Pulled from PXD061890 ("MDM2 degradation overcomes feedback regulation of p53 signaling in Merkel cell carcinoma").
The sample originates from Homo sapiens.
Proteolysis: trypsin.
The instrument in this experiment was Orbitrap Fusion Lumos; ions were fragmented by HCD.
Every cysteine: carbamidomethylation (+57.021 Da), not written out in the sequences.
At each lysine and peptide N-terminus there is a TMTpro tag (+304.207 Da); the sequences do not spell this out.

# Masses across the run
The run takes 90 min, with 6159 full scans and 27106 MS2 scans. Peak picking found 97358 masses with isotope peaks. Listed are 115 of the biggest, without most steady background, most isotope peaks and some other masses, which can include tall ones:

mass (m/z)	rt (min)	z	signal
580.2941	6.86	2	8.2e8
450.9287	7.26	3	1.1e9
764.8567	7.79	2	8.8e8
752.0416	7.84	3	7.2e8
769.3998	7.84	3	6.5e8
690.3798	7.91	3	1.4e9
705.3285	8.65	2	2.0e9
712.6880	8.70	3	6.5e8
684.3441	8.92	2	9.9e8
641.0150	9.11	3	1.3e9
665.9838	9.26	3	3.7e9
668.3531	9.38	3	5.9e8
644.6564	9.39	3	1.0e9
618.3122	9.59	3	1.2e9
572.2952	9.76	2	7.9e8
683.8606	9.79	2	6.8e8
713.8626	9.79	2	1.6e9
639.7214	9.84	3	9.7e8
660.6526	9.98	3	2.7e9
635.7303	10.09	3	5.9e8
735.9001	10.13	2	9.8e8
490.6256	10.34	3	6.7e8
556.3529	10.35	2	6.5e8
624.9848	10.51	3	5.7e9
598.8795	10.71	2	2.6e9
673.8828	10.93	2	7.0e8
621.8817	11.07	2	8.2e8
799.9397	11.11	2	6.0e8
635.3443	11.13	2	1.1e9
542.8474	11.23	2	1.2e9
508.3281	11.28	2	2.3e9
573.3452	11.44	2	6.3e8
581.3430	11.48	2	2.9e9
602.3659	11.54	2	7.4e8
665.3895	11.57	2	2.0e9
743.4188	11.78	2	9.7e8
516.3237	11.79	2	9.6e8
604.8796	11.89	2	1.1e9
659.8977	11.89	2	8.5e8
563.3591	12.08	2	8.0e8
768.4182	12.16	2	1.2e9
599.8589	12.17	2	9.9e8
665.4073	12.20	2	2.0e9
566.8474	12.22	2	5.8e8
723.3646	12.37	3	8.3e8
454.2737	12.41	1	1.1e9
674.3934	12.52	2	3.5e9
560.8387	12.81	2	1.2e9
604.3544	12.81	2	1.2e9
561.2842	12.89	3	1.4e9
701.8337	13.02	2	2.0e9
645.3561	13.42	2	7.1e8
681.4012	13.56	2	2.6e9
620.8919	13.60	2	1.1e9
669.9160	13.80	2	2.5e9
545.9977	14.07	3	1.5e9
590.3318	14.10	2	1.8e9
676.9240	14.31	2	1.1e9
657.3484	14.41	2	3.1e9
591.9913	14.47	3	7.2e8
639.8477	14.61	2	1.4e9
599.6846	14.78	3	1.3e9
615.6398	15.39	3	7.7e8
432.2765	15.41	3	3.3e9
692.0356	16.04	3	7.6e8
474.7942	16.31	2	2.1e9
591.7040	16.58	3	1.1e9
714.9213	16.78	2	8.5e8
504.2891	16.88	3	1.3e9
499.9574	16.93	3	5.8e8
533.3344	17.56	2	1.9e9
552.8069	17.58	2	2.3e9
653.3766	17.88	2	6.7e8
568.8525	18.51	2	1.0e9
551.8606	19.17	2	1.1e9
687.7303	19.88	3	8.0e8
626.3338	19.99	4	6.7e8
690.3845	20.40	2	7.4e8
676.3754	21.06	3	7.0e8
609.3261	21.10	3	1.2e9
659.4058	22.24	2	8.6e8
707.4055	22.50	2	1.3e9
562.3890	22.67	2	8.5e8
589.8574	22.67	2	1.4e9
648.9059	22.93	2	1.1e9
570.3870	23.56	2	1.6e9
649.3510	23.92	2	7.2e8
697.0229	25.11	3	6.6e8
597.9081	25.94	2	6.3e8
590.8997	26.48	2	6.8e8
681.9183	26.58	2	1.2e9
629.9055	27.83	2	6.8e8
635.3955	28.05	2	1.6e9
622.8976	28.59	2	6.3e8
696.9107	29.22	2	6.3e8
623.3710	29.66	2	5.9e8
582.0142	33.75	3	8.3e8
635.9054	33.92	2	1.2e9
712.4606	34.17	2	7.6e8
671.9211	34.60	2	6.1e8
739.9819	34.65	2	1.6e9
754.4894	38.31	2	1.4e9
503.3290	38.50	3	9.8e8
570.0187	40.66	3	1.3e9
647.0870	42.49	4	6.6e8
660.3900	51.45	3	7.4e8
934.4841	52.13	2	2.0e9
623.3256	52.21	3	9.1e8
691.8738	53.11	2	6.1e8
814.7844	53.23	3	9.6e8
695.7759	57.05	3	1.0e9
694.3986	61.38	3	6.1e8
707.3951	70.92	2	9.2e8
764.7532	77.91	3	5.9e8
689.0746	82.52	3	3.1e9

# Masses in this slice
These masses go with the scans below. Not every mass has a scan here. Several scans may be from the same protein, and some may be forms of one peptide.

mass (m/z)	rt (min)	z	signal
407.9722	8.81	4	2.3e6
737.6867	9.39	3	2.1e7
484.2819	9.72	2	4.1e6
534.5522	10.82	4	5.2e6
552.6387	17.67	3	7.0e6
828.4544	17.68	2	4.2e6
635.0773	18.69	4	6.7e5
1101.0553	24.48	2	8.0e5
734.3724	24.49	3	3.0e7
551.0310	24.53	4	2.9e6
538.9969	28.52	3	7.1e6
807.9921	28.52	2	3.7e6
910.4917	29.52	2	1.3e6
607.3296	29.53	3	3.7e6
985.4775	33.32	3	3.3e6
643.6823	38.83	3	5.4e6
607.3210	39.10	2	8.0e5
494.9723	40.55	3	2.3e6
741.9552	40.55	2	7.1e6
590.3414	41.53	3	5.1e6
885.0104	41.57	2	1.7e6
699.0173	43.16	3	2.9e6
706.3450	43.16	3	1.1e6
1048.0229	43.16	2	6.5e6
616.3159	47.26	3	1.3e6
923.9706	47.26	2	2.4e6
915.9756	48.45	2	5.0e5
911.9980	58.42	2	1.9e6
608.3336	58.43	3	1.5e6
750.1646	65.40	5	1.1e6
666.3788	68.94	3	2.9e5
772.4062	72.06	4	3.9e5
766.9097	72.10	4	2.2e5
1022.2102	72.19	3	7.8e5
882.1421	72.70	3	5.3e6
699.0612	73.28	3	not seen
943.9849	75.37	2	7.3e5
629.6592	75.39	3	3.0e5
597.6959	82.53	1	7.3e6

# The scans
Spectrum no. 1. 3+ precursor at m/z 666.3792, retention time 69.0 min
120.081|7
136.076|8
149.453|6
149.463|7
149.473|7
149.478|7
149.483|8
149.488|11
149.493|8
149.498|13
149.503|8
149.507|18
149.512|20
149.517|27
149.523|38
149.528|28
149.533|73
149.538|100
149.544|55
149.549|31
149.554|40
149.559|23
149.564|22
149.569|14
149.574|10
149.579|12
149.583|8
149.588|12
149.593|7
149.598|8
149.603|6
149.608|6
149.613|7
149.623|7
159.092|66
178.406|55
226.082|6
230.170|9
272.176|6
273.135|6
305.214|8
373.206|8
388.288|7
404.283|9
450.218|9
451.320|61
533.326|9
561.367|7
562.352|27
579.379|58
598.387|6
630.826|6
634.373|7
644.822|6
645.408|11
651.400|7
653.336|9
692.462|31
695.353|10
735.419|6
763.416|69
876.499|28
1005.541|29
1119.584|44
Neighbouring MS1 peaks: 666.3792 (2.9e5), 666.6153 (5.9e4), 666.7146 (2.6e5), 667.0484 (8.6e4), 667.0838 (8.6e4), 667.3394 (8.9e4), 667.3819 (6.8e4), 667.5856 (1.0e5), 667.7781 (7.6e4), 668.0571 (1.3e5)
Proposed sequence: VETEIENWIQK
Posterior probability: 99%
Also possible: none close
Source protein: Dynein regulatory complex protein 10 (IQCD, Q96DY2)
Peak identities: 763.416 (b4+), 159.092 (W immonium), 451.320 (y1+), 579.379 (y2+), 1119.584 (b7+), 692.462 (y3+), 1005.541 (b6+), 876.499 (b5+), 562.352 (y2-NH3+), 533.326 (b2+), 404.283 (b1+), 305.214 (cleaved tag), 634.373 (b3+), 561.367 (y2-H2O+), 735.419 (a4+)

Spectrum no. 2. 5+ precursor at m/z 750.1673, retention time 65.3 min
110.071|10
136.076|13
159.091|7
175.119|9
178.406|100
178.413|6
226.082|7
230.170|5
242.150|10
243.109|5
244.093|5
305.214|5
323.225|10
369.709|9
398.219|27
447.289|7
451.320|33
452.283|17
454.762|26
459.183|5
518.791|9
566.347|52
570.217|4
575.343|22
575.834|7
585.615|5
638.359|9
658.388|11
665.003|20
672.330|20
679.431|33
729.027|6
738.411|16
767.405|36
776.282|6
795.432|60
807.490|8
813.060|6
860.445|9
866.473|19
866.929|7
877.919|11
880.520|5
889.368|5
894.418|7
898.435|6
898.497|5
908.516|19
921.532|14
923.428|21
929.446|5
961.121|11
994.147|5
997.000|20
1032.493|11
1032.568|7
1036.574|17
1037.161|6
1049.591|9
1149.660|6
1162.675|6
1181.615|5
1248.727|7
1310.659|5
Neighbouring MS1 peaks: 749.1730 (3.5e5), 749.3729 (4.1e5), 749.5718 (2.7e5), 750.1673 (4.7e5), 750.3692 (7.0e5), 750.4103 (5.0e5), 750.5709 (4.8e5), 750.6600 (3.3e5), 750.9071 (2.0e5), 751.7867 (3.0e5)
Proposed sequence: no confident match

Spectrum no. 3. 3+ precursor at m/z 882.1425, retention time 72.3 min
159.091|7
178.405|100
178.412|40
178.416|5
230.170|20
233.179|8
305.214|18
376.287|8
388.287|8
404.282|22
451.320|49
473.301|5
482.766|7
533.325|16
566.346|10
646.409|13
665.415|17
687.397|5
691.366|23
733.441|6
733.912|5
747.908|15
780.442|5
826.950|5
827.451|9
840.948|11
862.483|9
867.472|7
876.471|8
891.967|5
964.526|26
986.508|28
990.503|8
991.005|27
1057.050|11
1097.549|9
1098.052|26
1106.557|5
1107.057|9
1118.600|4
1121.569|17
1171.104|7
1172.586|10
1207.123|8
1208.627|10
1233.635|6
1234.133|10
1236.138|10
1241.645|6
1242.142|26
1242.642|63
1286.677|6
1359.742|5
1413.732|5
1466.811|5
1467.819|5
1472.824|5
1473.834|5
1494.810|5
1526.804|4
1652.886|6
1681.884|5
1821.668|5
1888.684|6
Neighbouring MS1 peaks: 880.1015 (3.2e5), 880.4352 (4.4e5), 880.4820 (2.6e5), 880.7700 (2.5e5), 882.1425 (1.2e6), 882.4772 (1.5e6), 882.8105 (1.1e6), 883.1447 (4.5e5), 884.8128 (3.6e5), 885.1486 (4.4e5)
Proposed sequence: unassigned

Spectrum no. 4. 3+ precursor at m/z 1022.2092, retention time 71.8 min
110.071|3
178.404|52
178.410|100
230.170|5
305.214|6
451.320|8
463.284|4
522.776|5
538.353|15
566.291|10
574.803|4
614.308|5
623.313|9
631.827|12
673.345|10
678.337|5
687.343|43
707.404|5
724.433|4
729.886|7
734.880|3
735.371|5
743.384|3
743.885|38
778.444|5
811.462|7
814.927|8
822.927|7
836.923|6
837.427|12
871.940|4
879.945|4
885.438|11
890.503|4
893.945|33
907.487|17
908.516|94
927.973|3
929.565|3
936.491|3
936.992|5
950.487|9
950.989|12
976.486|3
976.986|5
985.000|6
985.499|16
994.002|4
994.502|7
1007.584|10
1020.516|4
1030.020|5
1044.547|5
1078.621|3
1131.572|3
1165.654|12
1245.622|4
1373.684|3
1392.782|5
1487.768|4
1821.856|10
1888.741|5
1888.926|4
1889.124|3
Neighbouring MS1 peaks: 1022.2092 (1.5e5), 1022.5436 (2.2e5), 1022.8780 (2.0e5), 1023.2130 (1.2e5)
Proposed sequence: TGPFAEHSNQLWNISAVPSWSK
Posterior probability: 99%
Also possible: none close
Source protein: Serine/threonine-protein phosphatase 2A activator (PTPA, Q15257)
Peak identities: 908.516 (y5+), 687.343 (b10++), 743.885 (b11++), 893.945 (b13++), 907.487 (b6+), 985.499 (b15-NH3++), 538.353 (y2+), 1165.654 (y8+), 950.989 (b14++ iso1), 885.438 (b13-NH3++), 1007.584 (y6+), 566.291 (b8++), 950.487 (b14++), 623.313 (b9++), 451.320 (y1+), 994.502 (b15++ iso1), 811.462 (y4+), 305.214 (cleaved tag), 985.000 (b15-H2O++), 836.923 (b12++), 522.776 (b7++), 614.308 (b9-H2O++), 1392.782 (y10+), 1044.547 (b7+), 735.371 (b11-NH3++), 707.404 (b4+), 778.444 (b5+), 678.337 (b10-H2O++), 1020.516 (b16-H2O++), 994.002 (b15++), 890.503 (y5-H2O+), 1245.622 (b9+), 724.433 (y3+), 463.284 (b2+), 1078.621 (y7+), 1373.684 (b10+), 1131.572 (b8+), 110.071 (H immonium), 734.880 (b11-H2O++)

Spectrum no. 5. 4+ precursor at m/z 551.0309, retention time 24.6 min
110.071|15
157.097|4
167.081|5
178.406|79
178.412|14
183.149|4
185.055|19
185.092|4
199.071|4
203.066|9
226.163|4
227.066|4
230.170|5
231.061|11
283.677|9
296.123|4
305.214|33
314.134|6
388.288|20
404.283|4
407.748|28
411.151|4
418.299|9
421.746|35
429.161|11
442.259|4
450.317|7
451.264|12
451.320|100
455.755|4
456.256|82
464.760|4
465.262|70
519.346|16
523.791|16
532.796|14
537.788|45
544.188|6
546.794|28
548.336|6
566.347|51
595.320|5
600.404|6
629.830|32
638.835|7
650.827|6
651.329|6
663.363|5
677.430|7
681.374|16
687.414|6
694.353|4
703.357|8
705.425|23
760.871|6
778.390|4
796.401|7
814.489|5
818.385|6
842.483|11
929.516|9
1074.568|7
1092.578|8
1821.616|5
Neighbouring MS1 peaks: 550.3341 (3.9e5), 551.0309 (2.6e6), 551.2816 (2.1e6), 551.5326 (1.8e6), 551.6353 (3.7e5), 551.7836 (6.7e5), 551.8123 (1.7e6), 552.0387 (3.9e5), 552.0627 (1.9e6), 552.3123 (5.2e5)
Proposed sequence: LTWHSYPSEDDDK
Posterior probability: 99%
Also possible: none close
Source protein: Chromobox protein homolog 1 (CBX1, P83916)
Peak identities: 451.320 (y1+), 456.256 (b5-H2O++), 465.262 (b5++), 566.347 (y2+), 537.788 (b6-H2O++), 421.746 (b4++), 305.214 (cleaved tag), 629.830 (b8-H2O++), 546.794 (b6++), 705.425 (b3+), 519.346 (b2+), 681.374 (y3+), 110.071 (H immonium), 842.483 (b4+), 231.061 (internal-DD), 429.161 (internal-PSED), 203.066 (internal-DD-CO), 929.516 (b5+), 418.299 (b1+), 283.677 (y2++), 1092.578 (b6+), 703.357 (b9++), 796.401 (y4+), 638.835 (b8++), 677.430 (a3+), 1074.568 (b6-H2O+), 760.871 (b10++), 544.188 (internal-PSEDD), 314.134 (internal-PSE), 548.336 (y2-H2O+), 818.385 (b11++), 687.414 (b3-H2O+), 595.320 (b7++), 663.363 (y3-H2O+), 167.081 (internal-PS-H2O), 814.489 (a4+), 694.353 (b9-H2O++), 778.390 (y4-H2O+), 296.123 (internal-PSE-H2O), 157.097 (internal-PS-CO), 226.163 (y1++), 185.092 (internal-PS)

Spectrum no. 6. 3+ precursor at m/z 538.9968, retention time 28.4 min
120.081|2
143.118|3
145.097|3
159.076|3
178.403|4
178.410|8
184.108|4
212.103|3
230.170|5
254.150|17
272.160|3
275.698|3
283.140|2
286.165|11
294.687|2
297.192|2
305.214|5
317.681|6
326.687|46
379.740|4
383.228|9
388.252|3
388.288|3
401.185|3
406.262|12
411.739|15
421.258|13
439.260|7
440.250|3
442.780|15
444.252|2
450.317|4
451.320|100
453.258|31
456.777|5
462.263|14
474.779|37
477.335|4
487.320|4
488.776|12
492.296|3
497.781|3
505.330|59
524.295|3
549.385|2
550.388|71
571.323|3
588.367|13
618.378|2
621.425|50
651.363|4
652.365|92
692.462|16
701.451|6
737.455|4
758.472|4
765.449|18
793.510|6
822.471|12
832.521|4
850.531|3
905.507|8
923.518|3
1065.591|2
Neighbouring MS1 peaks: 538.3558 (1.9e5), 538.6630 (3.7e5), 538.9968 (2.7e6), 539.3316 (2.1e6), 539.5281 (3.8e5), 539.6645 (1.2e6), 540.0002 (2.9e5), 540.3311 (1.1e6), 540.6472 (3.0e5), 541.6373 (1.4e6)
Proposed sequence: TVM(ox)LGTAAVK
Posterior probability: 99%
Also possible: none close
Source protein: Ras-related protein Rab-25 (RAB25, P57735)
Peak identities: 451.320 (y1+), 652.365 (b3+), 550.388 (y2+), 505.330 (b2+), 621.425 (y3+), 765.449 (b4+), 254.150 (internal-LGT-H2O), 692.462 (y4+), 588.367 (b3-CH4SO+), 822.471 (b5+), 406.262 (b1+), 905.507 (b6-H2O+), 793.510 (y5+), 701.451 (b4-CH4SO+), 305.214 (cleaved tag), 832.521 (y6-H2O+), 758.472 (b5-CH4SO+), 477.335 (a2+), 737.455 (a4+), 487.320 (b2-H2O+), 923.518 (b6+), 850.531 (y6+), 159.076 (internal-GT), 275.698 (y2++), 388.252 (y5-H2O++), 272.160 (internal-LGT), 1065.591 (b8+)

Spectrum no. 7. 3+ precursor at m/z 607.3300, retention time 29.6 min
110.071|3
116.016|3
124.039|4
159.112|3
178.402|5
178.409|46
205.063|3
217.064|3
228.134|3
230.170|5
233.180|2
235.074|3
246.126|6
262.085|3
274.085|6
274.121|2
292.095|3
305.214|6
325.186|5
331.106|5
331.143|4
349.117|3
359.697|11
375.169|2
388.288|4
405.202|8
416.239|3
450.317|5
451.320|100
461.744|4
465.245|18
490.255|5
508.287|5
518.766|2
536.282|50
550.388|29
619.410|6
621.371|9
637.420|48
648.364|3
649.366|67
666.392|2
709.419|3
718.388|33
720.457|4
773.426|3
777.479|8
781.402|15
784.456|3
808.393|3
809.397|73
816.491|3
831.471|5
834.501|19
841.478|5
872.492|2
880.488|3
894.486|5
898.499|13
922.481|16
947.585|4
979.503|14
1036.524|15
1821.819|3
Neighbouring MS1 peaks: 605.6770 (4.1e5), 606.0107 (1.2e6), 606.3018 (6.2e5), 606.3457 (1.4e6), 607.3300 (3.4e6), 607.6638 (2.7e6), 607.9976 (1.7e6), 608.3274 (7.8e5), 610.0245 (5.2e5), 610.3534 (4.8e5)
Proposed sequence: CALCIGGM(ox)SVK
Posterior probability: 99%
Also possible: none close
Source protein: Probable ATP-dependent RNA helicase DDX41 (DDX41, Q9UJV9)
Peak identities: 451.320 (y1+), 809.397 (b4+), 649.366 (b3+), 536.282 (b2+), 637.420 (y3+), 550.388 (y2+), 834.501 (y6-CH4SO+), 465.245 (b1+), 922.481 (b5+), 1036.524 (b7+), 781.402 (a4+), 979.503 (b6+), 898.499 (y6+), 621.371 (a3+), 777.479 (y5-CH4SO+), 246.126 (internal-LC-CO), 619.410 (y3-H2O+), 274.085 (internal-GM(ox)S-H2O), 305.214 (cleaved tag), 841.478 (y5+), 508.287 (a2+), 894.486 (a5+), 947.585 (y7-CH4SO+), 720.457 (y4-CH4SO+), 331.143 (internal-CIG), 235.074 (internal-M(ox)S), 784.456 (y4+), 262.085 (internal-GGM(ox)), 228.134 (internal-IGG), 292.095 (internal-GM(ox)S), 205.063 (internal-GM(ox)), 880.488 (y6-H2O+), 349.117 (internal-GGM(ox)S), 217.064 (internal-M(ox)S-H2O), 274.121 (internal-LC), 375.169 (internal-IGGM(ox))

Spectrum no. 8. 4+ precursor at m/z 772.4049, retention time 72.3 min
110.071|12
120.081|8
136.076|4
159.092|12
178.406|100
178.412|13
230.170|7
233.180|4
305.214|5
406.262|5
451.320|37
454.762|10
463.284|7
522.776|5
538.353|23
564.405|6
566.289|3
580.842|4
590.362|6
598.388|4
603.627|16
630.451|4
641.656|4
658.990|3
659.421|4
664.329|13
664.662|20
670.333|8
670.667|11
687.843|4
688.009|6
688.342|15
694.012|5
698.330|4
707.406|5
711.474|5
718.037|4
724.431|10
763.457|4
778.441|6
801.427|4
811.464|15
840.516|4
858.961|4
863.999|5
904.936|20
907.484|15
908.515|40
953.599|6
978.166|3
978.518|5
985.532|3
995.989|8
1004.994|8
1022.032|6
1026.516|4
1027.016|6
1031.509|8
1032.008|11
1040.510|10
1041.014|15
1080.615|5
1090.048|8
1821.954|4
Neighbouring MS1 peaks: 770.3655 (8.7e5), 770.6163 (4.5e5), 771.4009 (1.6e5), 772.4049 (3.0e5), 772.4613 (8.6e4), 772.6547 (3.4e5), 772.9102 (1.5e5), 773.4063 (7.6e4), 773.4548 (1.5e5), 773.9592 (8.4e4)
Proposed sequence: unknown

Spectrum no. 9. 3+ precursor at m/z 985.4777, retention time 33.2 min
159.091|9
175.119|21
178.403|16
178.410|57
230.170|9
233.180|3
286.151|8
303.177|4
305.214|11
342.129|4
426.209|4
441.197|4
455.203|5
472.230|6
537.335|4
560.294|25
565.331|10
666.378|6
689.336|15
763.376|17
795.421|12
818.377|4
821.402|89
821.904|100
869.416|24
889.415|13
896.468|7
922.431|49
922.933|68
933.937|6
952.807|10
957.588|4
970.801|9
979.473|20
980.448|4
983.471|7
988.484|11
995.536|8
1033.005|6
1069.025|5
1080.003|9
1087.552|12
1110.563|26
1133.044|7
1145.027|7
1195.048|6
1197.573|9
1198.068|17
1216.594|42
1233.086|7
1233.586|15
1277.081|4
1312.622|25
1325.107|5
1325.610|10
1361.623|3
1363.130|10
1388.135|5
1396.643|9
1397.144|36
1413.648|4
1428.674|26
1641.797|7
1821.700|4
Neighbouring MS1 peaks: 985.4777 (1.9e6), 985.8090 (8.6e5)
Proposed sequence: unassigned

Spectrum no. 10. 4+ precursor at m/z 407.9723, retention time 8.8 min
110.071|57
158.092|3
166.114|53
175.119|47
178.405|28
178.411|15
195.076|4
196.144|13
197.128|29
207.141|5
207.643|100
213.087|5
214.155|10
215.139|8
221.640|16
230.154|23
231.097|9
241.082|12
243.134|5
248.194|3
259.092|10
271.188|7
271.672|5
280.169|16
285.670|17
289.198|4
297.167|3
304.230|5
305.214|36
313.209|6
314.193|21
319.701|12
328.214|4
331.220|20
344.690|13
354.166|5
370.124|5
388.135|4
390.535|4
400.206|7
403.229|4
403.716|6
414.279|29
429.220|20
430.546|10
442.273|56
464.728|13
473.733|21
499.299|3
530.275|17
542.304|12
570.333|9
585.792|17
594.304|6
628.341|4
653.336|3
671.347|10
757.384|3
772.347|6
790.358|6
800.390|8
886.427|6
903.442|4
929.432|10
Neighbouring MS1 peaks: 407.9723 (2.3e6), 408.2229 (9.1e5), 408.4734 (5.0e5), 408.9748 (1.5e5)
Proposed sequence: HQIEEELDRR
Posterior probability: 99%
Also possible: none close
Source protein: Huntingtin (HTT, P42858)
Peak identities: 110.071 (H immonium), 442.273 (b1+), 166.114 (y2++), 175.119 (y1+), 305.214 (cleaved tag), 414.279 (a1+), 314.193 (y2-NH3+), 473.733 (y7++), 331.220 (y2+), 429.220 (y3-NH3+), 530.275 (y8++), 285.670 (b2++), 585.792 (y9-NH3++), 221.640 (b1++), 280.169 (y4++), 344.690 (y5++), 464.728 (y7-H2O++), 241.082 (internal-EE-H2O), 542.304 (y4-NH3+), 671.347 (y5-NH3+), 929.432 (y7-NH3+), 259.092 (internal-EE), 570.333 (b2+), 231.097 (internal-EE-CO), 800.390 (y6-NH3+), 215.139 (internal-IE-CO), 400.206 (y6-H2O++), 403.716 (p-NH3++++), 594.304 (y9++), 313.209 (y2-H2O+), 243.134 (internal-IE), 370.124 (internal-EEE-H2O), 388.135 (internal-EEE), 158.092 (y1-NH3+)

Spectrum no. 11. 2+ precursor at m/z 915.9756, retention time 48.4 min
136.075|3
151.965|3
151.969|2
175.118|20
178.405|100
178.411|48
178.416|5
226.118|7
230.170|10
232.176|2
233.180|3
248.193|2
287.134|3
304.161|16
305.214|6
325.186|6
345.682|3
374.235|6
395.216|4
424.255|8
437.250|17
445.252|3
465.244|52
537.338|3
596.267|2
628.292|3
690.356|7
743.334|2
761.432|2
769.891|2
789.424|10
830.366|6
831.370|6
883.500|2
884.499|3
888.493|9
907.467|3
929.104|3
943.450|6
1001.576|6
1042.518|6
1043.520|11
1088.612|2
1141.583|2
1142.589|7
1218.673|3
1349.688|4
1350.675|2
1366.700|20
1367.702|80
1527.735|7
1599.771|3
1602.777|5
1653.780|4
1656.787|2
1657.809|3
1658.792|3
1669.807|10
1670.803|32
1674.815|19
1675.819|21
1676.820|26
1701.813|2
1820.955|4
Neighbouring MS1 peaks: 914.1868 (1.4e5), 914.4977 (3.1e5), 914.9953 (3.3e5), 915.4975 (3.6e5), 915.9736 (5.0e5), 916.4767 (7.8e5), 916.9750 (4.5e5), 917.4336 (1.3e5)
Proposed sequence: CPQVVISFYEER
Posterior probability: 99%
Also possible: none close
Source protein: Chromobox protein homolog 1 (CBX1, P83916)
Peak identities: 465.244 (b1+), 175.118 (y1+), 1366.700 (y11+), 437.250 (a1+), 304.161 (y2+), 789.424 (b4+), 888.493 (b5+), 424.255 (internal-PQVV), 690.356 (b3+), 831.370 (y6+ iso1), 943.450 (y7+), 830.366 (y6+), 1042.518 (y8+), 305.214 (cleaved tag), 325.186 (internal-PQV), 1001.576 (b6+), 136.075 (Y immonium), 287.134 (y2-NH3+), 537.338 (internal-PQVVI), 1141.583 (y9+), 761.432 (a4+), 743.334 (y5+), 596.267 (y4+), 1088.612 (b7+)

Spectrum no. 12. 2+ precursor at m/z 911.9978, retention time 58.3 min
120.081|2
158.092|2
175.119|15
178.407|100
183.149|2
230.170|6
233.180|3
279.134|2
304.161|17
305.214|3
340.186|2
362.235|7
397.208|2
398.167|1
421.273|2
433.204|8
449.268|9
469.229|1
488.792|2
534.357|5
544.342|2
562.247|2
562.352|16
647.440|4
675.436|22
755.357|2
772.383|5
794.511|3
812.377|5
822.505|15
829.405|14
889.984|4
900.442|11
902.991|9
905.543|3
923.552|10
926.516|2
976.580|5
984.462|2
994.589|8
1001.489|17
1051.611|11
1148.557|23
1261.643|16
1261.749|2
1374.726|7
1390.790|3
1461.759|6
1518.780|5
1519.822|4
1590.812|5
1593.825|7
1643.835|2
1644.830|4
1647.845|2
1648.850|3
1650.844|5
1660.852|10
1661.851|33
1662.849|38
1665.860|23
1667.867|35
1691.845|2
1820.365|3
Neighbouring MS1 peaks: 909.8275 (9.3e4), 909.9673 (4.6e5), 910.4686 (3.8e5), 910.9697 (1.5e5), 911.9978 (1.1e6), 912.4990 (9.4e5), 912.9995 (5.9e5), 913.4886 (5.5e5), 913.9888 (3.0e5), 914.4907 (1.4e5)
Proposed sequence: GSLLFTAGPLEEER
Posterior probability: 99%
Also possible: none close
Source protein: Biliverdin reductase A (BLVRA, P53004)
Peak identities: 1148.557 (y10+), 675.436 (b4+), 304.161 (y2+), 1001.489 (y9+), 562.352 (b3+), 1261.643 (y11+), 175.119 (y1+), 822.505 (b5+), 829.405 (y7+), 1051.611 (b8+), 900.442 (y8+), 923.552 (b6+), 449.268 (b2+), 902.991 (p-H2O++), 994.589 (b7+), 433.204 (y3+), 1374.726 (y12+), 362.235 (b1+), 1461.759 (y13+), 772.383 (y6+), 534.357 (a3+), 812.377 (y7-NH3+), 976.580 (b7-H2O+), 1519.822 (b12+), 647.440 (a4+), 305.214 (cleaved tag), 905.543 (b6-H2O+), 794.511 (a5+), 1390.790 (b11+), 562.247 (y4+), 755.357 (y6-NH3+), 340.186 (internal-PLE), 421.273 (a2+), 158.092 (y1-NH3+), 397.208 (internal-GPLE), 120.081 (F immonium), 1261.749 (b10+), 984.462 (y9-NH3+), 544.342 (b3-H2O+), 469.229 (internal-PLEE)

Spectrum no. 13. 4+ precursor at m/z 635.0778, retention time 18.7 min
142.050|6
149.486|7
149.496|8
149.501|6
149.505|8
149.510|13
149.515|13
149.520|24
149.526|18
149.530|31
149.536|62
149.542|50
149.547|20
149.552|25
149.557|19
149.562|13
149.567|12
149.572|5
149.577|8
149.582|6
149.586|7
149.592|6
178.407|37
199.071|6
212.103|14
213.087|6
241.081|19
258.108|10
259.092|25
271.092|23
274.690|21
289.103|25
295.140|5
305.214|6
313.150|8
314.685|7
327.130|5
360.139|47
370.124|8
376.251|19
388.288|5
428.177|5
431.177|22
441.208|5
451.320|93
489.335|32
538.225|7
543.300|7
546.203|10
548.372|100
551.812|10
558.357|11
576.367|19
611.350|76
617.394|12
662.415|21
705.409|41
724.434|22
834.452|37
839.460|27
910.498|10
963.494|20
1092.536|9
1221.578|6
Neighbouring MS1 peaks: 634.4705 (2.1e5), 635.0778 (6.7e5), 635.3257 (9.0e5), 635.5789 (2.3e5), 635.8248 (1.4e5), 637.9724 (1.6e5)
Proposed sequence: AISEEEEEVDPNTQNPK
Posterior probability: 99%
Also possible: none close
Source protein: Huntingtin (HTT, P42858)
Peak identities: 548.372 (y2+), 451.320 (y1+), 705.409 (b4+), 834.452 (b5+), 489.335 (b2+), 662.415 (y3+), 274.690 (y2++), 963.494 (b6+), 376.251 (b1+), 576.367 (b3+), 558.357 (b3-H2O+), 551.812 (y7++), 1092.536 (b7+), 313.150 (internal-PNT), 543.300 (y7-NH3++), 1221.578 (b8+), 305.214 (cleaved tag), 441.208 (internal-PNTQ), 295.140 (internal-PNT-H2O), 327.130 (internal-DPN), 428.177 (internal-DPNT)

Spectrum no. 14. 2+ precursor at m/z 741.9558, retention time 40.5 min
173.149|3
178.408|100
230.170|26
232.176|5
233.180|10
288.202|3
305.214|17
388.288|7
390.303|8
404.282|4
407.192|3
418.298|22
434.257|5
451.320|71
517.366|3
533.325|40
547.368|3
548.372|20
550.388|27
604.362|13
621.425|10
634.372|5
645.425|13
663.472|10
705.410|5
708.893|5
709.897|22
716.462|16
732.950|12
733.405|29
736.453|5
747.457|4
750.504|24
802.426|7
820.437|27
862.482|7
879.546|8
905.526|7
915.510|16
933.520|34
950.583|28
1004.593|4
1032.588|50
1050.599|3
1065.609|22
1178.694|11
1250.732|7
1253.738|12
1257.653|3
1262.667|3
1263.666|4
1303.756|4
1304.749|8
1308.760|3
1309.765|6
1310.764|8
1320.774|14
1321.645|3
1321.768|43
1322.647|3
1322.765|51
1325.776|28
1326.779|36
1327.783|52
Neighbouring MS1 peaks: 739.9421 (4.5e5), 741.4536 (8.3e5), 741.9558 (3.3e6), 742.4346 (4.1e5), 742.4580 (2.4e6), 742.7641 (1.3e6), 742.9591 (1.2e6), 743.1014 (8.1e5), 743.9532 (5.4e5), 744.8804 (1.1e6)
Proposed sequence: LDAESLVK
Posterior probability: 99%
Also possible: none close
Source protein: Huntingtin (HTT, P42858)
Peak identities: 451.320 (y1+), 1032.588 (b7+), 533.325 (b2+), 933.520 (b6+), 733.405 (b4+), 950.583 (y6+), 550.388 (y2+), 820.437 (b5+), 750.504 (y4+), 1065.609 (y7+), 418.298 (b1+), 305.214 (cleaved tag), 915.510 (b6-H2O+), 604.362 (b3+), 732.950 (p-H2O++), 663.472 (y3+), 879.546 (y5+), 390.303 (a1+), 905.526 (a6+), 802.426 (b5-H2O+), 705.410 (a4+), 1004.593 (a7+)

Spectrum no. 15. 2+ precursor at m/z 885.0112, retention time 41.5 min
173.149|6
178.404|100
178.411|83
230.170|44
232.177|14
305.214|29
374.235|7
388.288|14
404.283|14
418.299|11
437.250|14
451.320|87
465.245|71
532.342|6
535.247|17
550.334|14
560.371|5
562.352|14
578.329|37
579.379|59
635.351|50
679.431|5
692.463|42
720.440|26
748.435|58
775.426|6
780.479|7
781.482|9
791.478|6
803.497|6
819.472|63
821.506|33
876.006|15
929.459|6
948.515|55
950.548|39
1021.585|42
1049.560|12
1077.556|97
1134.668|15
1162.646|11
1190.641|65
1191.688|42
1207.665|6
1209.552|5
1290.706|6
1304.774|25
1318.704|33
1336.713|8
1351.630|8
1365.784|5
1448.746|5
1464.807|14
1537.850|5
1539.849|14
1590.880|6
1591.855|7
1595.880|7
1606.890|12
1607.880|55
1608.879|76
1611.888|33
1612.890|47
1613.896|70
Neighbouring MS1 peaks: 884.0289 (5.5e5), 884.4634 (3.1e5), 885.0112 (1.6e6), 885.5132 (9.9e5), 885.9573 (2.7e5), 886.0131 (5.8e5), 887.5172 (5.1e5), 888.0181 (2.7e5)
Proposed sequence: CLGLAEEIQK
Posterior probability: 99%
Also possible: none close
Source protein: Biliverdin reductase A (BLVRA, P53004)
Peak identities: 1077.556 (b7+), 451.320 (y1+), 465.245 (b1+), 1190.641 (b8+), 819.472 (b5+), 579.379 (y2+), 748.435 (b4+), 948.515 (b6+), 635.351 (b3+), 1021.585 (y6+), 692.463 (y3+), 1191.688 (y8+), 950.548 (y5+), 578.329 (b2+), 1318.704 (b9+), 821.506 (y4+), 305.214 (cleaved tag), 720.440 (a4+), 1304.774 (y9+), 876.006 (p-H2O++), 1134.668 (y7+), 550.334 (a2+), 562.352 (y2-NH3+), 437.250 (a1+), 1049.560 (a7+), 1162.646 (a8+), 803.497 (y4-H2O+), 1290.706 (a9+), 791.478 (a5+)

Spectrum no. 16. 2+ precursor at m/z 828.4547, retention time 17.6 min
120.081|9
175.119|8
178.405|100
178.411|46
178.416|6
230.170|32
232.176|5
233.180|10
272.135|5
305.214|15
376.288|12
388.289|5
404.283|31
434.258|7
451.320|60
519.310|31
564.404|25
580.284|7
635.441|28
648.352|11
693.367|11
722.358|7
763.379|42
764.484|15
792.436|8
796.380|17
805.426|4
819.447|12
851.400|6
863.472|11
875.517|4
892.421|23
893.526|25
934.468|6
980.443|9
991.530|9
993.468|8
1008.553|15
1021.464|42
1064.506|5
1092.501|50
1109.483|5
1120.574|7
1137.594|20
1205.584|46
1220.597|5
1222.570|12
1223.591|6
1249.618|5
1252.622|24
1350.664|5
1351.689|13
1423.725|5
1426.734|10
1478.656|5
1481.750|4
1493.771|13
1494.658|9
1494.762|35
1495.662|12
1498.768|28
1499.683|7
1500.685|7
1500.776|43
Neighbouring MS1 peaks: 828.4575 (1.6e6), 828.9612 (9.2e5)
Proposed sequence: VDEDEEALK
Posterior probability: 99%
Also possible: none close
Source protein: Charged multivesicular body protein 4a (CHMP4A, Q9BY43)
Peak identities: 451.320 (y1+), 1092.501 (b7+), 1205.584 (b8+), 1021.464 (b6+), 763.379 (b4+), 404.283 (b1+), 519.310 (b2+), 635.441 (y3+), 564.404 (y2+), 893.526 (y5+), 1252.622 (y8+), 892.421 (b5+), 1137.594 (y7+), 305.214 (cleaved tag), 764.484 (y4+), 1008.553 (y6+), 819.447 (p-H2O++), 376.288 (a1+), 648.352 (b3+), 991.530 (y6-NH3+), 993.468 (a6+), 1120.574 (y7-NH3+), 1064.506 (a7+), 875.517 (y5-H2O+)
Probably co-isolated: ELEEETNAFNR, charge 2, m/z 828.41; its peaks: 175.119 (y1+), 722.358 (y6+), 805.426 (b4+), 851.400 (y7+), 934.468 (b5+), 980.443 (y8+), 1109.483 (y9+), 1220.597 (b8+), 1222.570 (y10+)

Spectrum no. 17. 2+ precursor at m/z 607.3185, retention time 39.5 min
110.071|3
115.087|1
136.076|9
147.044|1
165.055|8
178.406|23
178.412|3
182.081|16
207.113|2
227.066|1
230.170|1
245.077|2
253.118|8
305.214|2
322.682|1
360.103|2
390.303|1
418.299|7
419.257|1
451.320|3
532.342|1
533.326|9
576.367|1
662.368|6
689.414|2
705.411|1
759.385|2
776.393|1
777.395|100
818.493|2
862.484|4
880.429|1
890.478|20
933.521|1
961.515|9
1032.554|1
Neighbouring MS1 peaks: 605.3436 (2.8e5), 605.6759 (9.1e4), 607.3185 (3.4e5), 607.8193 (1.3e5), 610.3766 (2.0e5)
Proposed sequence: LDEDLAAY
Posterior probability: 99%
Also possible: none close
Source protein: 2',3'-cyclic-nucleotide 3'-phosphodiesterase (CNP, P09543)
Peak identities: 777.395 (b4+), 890.478 (b5+), 182.081 (y1+), 136.076 (Y immonium), 961.515 (b6+), 533.326 (b2+), 253.118 (y2+), 418.299 (b1+), 662.368 (b3+), 862.484 (a5+), 759.385 (b4-H2O+), 245.077 (internal-DE), 360.103 (internal-DED), 305.214 (cleaved tag), 933.521 (a6+), 1032.554 (b7+), 227.066 (internal-DE-H2O), 390.303 (a1+)

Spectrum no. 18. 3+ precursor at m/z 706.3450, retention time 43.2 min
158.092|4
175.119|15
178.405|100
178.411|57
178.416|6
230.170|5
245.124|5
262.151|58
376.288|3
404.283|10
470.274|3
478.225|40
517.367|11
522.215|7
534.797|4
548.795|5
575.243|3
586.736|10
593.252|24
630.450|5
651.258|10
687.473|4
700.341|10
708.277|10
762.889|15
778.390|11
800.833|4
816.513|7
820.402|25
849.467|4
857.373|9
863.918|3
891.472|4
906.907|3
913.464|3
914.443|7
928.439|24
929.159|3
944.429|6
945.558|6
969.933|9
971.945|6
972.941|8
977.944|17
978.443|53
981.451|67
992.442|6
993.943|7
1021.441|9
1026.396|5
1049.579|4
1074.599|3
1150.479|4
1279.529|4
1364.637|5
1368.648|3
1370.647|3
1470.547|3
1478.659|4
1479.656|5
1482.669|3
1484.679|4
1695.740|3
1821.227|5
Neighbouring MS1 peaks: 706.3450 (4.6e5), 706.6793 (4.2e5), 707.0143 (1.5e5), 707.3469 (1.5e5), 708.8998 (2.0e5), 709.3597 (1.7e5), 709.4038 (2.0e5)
Proposed sequence: VLLGEEEALEDDSESR, carrying a sodium ion in place of a proton (+21.982 Da) at an undetermined site
Posterior probability: 90%
Also possible: none close
Source protein: Huntingtin (HTT, P42858)
Peak identities: 262.151 (y2+), 478.225 (y4+), 593.252 (y5+), 175.119 (y1+), 517.367 (b2+), 651.258 (y11++), 404.283 (b1+), 700.341 (p-H2O+++), 586.736 (y10++), 708.277 (y6+), 857.373 (y15++), 1021.441 (y9+), 816.513 (b5+), 945.558 (b6+), 245.124 (y2-NH3+), 630.450 (b3+), 800.833 (y14++), 158.092 (y1-NH3+), 687.473 (b4+), 575.243 (y5-H2O+), 376.288 (a1+), 1695.740 (y15-H2O+), 1470.547 (y13-NH3+)

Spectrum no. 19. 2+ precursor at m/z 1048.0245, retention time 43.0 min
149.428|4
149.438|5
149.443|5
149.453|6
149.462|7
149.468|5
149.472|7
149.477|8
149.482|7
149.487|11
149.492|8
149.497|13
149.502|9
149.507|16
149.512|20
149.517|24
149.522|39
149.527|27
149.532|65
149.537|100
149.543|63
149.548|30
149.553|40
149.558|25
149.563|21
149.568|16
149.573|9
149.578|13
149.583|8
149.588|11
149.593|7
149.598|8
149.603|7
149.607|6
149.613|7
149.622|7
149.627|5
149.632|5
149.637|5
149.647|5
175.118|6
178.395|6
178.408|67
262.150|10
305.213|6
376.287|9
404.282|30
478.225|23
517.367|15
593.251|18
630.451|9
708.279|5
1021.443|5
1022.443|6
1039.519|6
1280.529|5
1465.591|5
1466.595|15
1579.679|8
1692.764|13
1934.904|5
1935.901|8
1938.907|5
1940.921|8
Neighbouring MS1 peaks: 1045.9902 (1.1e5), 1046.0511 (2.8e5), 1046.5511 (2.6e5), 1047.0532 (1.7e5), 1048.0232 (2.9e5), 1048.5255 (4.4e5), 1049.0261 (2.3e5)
Relative to scan 18, this peptide measures about 21.98 Da lighter. The peaks in common include scan 18's b2+, b3+, y1+, y2+, y4+, y5+, y6+ and y9+.
Proposed sequence: VLLGEEEALEDDSESR
Posterior probability: 90%
Also possible: none close
Source protein: Huntingtin (HTT, P42858)
Peak identities: 404.282 (b1+), 478.225 (y4+), 593.251 (y5+), 517.367 (b2+), 262.150 (y2+), 630.451 (b3+), 376.287 (a1+), 1022.443 (y9+ iso1), 175.118 (y1+), 305.213 (cleaved tag), 1021.443 (y9+), 1465.591 (y13+), 708.279 (y6+)

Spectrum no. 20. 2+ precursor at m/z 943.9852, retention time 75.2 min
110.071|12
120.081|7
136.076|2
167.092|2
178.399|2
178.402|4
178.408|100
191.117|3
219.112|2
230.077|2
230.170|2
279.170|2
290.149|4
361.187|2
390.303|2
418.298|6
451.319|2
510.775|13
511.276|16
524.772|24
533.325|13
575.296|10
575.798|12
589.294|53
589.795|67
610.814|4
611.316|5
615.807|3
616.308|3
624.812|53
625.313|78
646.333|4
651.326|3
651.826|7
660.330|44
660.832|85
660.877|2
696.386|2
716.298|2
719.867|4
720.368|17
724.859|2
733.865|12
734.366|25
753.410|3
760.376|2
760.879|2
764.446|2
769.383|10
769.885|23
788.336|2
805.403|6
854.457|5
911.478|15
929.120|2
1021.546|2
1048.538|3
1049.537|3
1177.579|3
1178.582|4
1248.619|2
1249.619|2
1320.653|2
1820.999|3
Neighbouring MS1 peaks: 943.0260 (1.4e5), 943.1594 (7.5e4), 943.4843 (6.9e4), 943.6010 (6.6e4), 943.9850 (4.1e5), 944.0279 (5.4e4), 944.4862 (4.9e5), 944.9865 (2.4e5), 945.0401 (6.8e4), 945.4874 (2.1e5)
Proposed sequence: IDYGTGHEAAFAAFL
Posterior probability: 99%
Also possible: none close
Source protein: Serine/threonine-protein phosphatase 2A activator (PTPA, Q15257)
Peak identities: 625.313 (b9++ iso1), 589.795 (b8++ iso1), 624.812 (b9++), 589.294 (b8++), 660.330 (b10++), 524.772 (b7++), 911.478 (b6+), 533.325 (b2+), 110.071 (H immonium), 733.865 (b11++), 769.383 (b12++), 120.081 (F immonium), 418.298 (b1+), 854.457 (b5+), 1178.582 (b8+ iso1), 290.149 (internal-AAF), 1049.537 (b7+ iso1), 616.308 (b9-H2O++ iso1), 753.410 (b4+), 1048.538 (b7+), 1177.579 (b8+), 615.807 (b9-H2O++), 651.326 (b10-H2O++), 390.303 (a1+), 724.859 (b11-H2O++), 361.187 (internal-AAFA), 279.170 (y2+), 1249.619 (b9+ iso1), 760.879 (b12-H2O++ iso1), 696.386 (b3+), 136.076 (Y immonium), 1248.619 (b9+), 760.376 (b12-H2O++)

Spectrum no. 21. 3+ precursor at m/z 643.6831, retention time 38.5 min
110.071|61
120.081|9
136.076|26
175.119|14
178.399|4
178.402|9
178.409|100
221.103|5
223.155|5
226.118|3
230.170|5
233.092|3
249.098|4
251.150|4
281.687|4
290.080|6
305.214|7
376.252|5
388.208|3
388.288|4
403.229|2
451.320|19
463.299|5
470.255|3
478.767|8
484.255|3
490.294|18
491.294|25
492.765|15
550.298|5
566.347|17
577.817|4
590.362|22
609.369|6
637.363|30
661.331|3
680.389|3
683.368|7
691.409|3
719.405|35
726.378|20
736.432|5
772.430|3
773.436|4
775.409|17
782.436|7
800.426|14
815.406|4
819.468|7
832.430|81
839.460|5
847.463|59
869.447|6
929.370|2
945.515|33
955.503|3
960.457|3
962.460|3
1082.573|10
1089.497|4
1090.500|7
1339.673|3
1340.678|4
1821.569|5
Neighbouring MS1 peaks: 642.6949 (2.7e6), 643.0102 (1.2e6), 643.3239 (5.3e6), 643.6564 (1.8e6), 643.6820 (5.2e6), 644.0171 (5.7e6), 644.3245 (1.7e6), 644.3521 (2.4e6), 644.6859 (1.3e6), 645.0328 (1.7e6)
Proposed sequence: WVEQHLGPQFVER
Posterior probability: 99%
Also possible: none close
Source protein: 5'(3')-deoxyribonucleotidase, cytosolic type (NT5C, Q8TCD5)
Peak identities: 832.430 (y7+), 110.071 (H immonium), 847.463 (b4+), 719.405 (b3+), 945.515 (y8+), 491.294 (b1+), 590.362 (b2+), 775.409 (y6+), 492.765 (b5++), 175.119 (y1+), 1082.573 (y9+), 120.081 (F immonium), 305.214 (cleaved tag), 819.468 (a4+), 869.447 (b12-NH3++), 550.298 (y4+), 223.155 (internal-HL-CO), 463.299 (a1+), 577.817 (b7++), 815.406 (y7-NH3+), 251.150 (internal-HL), 1340.678 (y11+ iso1), 388.208 (y6++), 226.118 (internal-PQ), 661.331 (y5-NH3+), 484.255 (b5-NH3++), 1339.673 (y11+), 691.409 (a3+), 403.229 (y3+)

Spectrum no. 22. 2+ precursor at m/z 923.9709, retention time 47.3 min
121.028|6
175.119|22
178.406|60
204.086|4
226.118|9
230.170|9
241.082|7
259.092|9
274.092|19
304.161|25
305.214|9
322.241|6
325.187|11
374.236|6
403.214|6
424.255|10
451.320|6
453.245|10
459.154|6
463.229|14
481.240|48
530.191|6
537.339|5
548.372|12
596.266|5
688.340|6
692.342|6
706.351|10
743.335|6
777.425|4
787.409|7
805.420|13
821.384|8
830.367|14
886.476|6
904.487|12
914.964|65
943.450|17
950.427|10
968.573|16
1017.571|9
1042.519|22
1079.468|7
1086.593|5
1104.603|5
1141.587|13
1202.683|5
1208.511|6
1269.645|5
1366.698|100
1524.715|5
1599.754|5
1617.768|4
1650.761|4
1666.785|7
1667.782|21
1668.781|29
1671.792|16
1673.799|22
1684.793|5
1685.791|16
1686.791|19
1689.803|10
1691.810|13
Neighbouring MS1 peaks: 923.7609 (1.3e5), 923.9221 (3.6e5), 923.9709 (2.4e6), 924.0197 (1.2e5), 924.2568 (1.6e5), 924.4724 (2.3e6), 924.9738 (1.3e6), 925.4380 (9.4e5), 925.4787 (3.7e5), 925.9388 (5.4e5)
Compared with scan 11, the neutral mass is about 15.99 Da heavier. Shared peaks include that scan's y1+, y2+, y4+, y5+, y6+, y7+, y8+ and y9+. Moved by the same mass: scan 11's b3+ to 706.351, b4+ to 805.420, b5+ to 904.487, b6+ to 1017.571, b7+ to 1104.603.
Proposed sequence: CP(ox)QVVISFYEER
Posterior probability: 90%
Also possible: none close
Source protein: Chromobox protein homolog 1 (CBX1, P83916)
Peak identities: 914.964 (p-H2O++), 304.161 (y2+), 175.119 (y1+), 1042.519 (y8+), 943.450 (y7+), 830.367 (y6+), 805.420 (b4+), 1141.587 (y9+), 904.487 (b5+), 706.351 (b3+), 305.214 (cleaved tag), 1017.571 (b6+), 787.409 (b4-H2O+), 886.476 (b5-H2O+), 688.340 (b3-H2O+), 743.335 (y5+), 1269.645 (y10+), 596.266 (y4+), 1086.593 (b7-H2O+), 1104.603 (b7+), 777.425 (a4+)

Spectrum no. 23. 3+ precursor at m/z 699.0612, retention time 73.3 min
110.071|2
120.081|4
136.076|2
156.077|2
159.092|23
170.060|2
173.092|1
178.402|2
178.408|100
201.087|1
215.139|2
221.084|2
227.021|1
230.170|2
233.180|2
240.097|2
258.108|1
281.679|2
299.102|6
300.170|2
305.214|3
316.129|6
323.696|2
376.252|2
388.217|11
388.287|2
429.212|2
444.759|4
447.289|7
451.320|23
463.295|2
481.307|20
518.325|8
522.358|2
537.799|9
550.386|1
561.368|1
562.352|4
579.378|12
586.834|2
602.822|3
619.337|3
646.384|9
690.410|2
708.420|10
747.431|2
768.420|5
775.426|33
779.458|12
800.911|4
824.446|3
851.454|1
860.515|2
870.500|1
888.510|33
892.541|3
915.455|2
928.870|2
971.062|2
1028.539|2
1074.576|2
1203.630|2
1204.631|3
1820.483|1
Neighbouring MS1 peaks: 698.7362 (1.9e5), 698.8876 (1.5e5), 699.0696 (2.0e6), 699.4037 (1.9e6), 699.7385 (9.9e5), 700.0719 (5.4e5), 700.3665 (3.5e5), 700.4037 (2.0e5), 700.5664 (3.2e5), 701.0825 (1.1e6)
Proposed sequence: AAAQELWELAEQK
Posterior probability: 99%
Also possible: none close
Source protein: Biliverdin reductase A (BLVRA, P53004)
Peak identities: 888.510 (b6+), 775.426 (b5+), 159.092 (W immonium), 451.320 (y1+), 779.458 (y4+), 579.378 (y2+), 708.420 (y3+), 646.384 (b4+), 518.325 (b3+), 447.289 (b2+), 316.129 (internal-WE), 562.352 (y2-NH3+), 1204.631 (b8+ iso1), 305.214 (cleaved tag), 892.541 (y5+), 1203.630 (b8+), 376.252 (b1+), 300.170 (internal-LW), 690.410 (y3-H2O+), 429.212 (internal-ELW), 240.097 (internal-QE-H2O), 747.431 (a5+), 860.515 (a6+), 281.679 (y2-NH3++), 173.092 (internal-AE-CO), 561.368 (y2-H2O+), 201.087 (internal-AE), 258.108 (internal-QE), 851.454 (y12-H2O++), 870.500 (b6-H2O+)

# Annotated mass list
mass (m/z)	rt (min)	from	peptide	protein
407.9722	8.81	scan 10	HQIEEELDRR	HTT
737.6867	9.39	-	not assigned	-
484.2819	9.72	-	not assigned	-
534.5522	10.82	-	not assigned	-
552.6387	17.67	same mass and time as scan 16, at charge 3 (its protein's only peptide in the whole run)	VDEDEEALK	CHMP4A (rests on one peptide)
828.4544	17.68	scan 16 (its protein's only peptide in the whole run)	VDEDEEALK	CHMP4A (rests on one peptide)
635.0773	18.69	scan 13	AISEEEEEVDPNTQNPK	HTT
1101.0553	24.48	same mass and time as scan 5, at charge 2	LTWHSYPSEDDDK	CBX1
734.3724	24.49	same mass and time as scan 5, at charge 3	LTWHSYPSEDDDK	CBX1
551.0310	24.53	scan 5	LTWHSYPSEDDDK	CBX1
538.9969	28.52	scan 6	TVM(ox)LGTAAVK	RAB25
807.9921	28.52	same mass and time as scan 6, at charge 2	TVM(ox)LGTAAVK	RAB25
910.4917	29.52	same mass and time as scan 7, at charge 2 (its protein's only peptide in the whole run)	CALCIGGM(ox)SVK	DDX41 (rests on one peptide)
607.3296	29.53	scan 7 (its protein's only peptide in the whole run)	CALCIGGM(ox)SVK	DDX41 (rests on one peptide)
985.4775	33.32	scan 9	not assigned	-
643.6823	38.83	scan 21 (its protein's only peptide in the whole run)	WVEQHLGPQFVER	NT5C (rests on one peptide)
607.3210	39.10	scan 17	LDEDLAAY	CNP
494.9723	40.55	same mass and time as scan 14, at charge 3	LDAESLVK	HTT
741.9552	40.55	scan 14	LDAESLVK	HTT
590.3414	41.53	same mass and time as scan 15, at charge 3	CLGLAEEIQK	BLVRA
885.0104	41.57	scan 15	CLGLAEEIQK	BLVRA
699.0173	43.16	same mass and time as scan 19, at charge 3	VLLGEEEALEDDSESR	HTT
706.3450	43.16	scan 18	VLLGEEEALEDDSESR, carrying a sodium ion in place of a proton (+21.982 Da) at an undetermined site	HTT
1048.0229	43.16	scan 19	VLLGEEEALEDDSESR	HTT
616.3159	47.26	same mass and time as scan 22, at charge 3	CP(ox)QVVISFYEER	CBX1
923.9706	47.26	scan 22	CP(ox)QVVISFYEER	CBX1
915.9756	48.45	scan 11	CPQVVISFYEER	CBX1
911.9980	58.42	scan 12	GSLLFTAGPLEEER	BLVRA
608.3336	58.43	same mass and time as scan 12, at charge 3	GSLLFTAGPLEEER	BLVRA
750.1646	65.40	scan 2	not assigned	-
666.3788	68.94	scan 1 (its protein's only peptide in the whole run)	VETEIENWIQK	IQCD (rests on one peptide)
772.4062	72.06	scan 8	not assigned	-
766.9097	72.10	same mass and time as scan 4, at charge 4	TGPFAEHSNQLWNISAVPSWSK	PTPA
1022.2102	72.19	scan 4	TGPFAEHSNQLWNISAVPSWSK	PTPA
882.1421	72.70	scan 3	not assigned	-
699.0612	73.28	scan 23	AAAQELWELAEQK	BLVRA
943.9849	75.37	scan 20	IDYGTGHEAAFAAFL	PTPA
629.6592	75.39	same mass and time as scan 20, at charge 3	IDYGTGHEAAFAAFL	PTPA
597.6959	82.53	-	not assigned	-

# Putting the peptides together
- Scans 4 and 20: 2 peptides of Serine/threonine-protein phosphatase 2A activator (PTPA, Q15257). These scans cover residues 184-198 and 300-321 of its 358 residues.
- Scans 5, 11 and 22: 2 peptides of Chromobox protein homolog 1 (CBX1, P83916). These scans cover residues 156-180 of its 185 residues.
- Scans 10, 13, 14, 18 and 19: 4 peptides of Huntingtin (HTT, P42858). These scans cover residues 443-458, 2338-2354, 2894-2901 and 3101-3110 of its 3142 residues.
- Scans 12, 15 and 23: 3 peptides of Biliverdin reductase A (BLVRA, P53004). These scans cover residues 105-117, 148-161 and 281-290 of its 296 residues.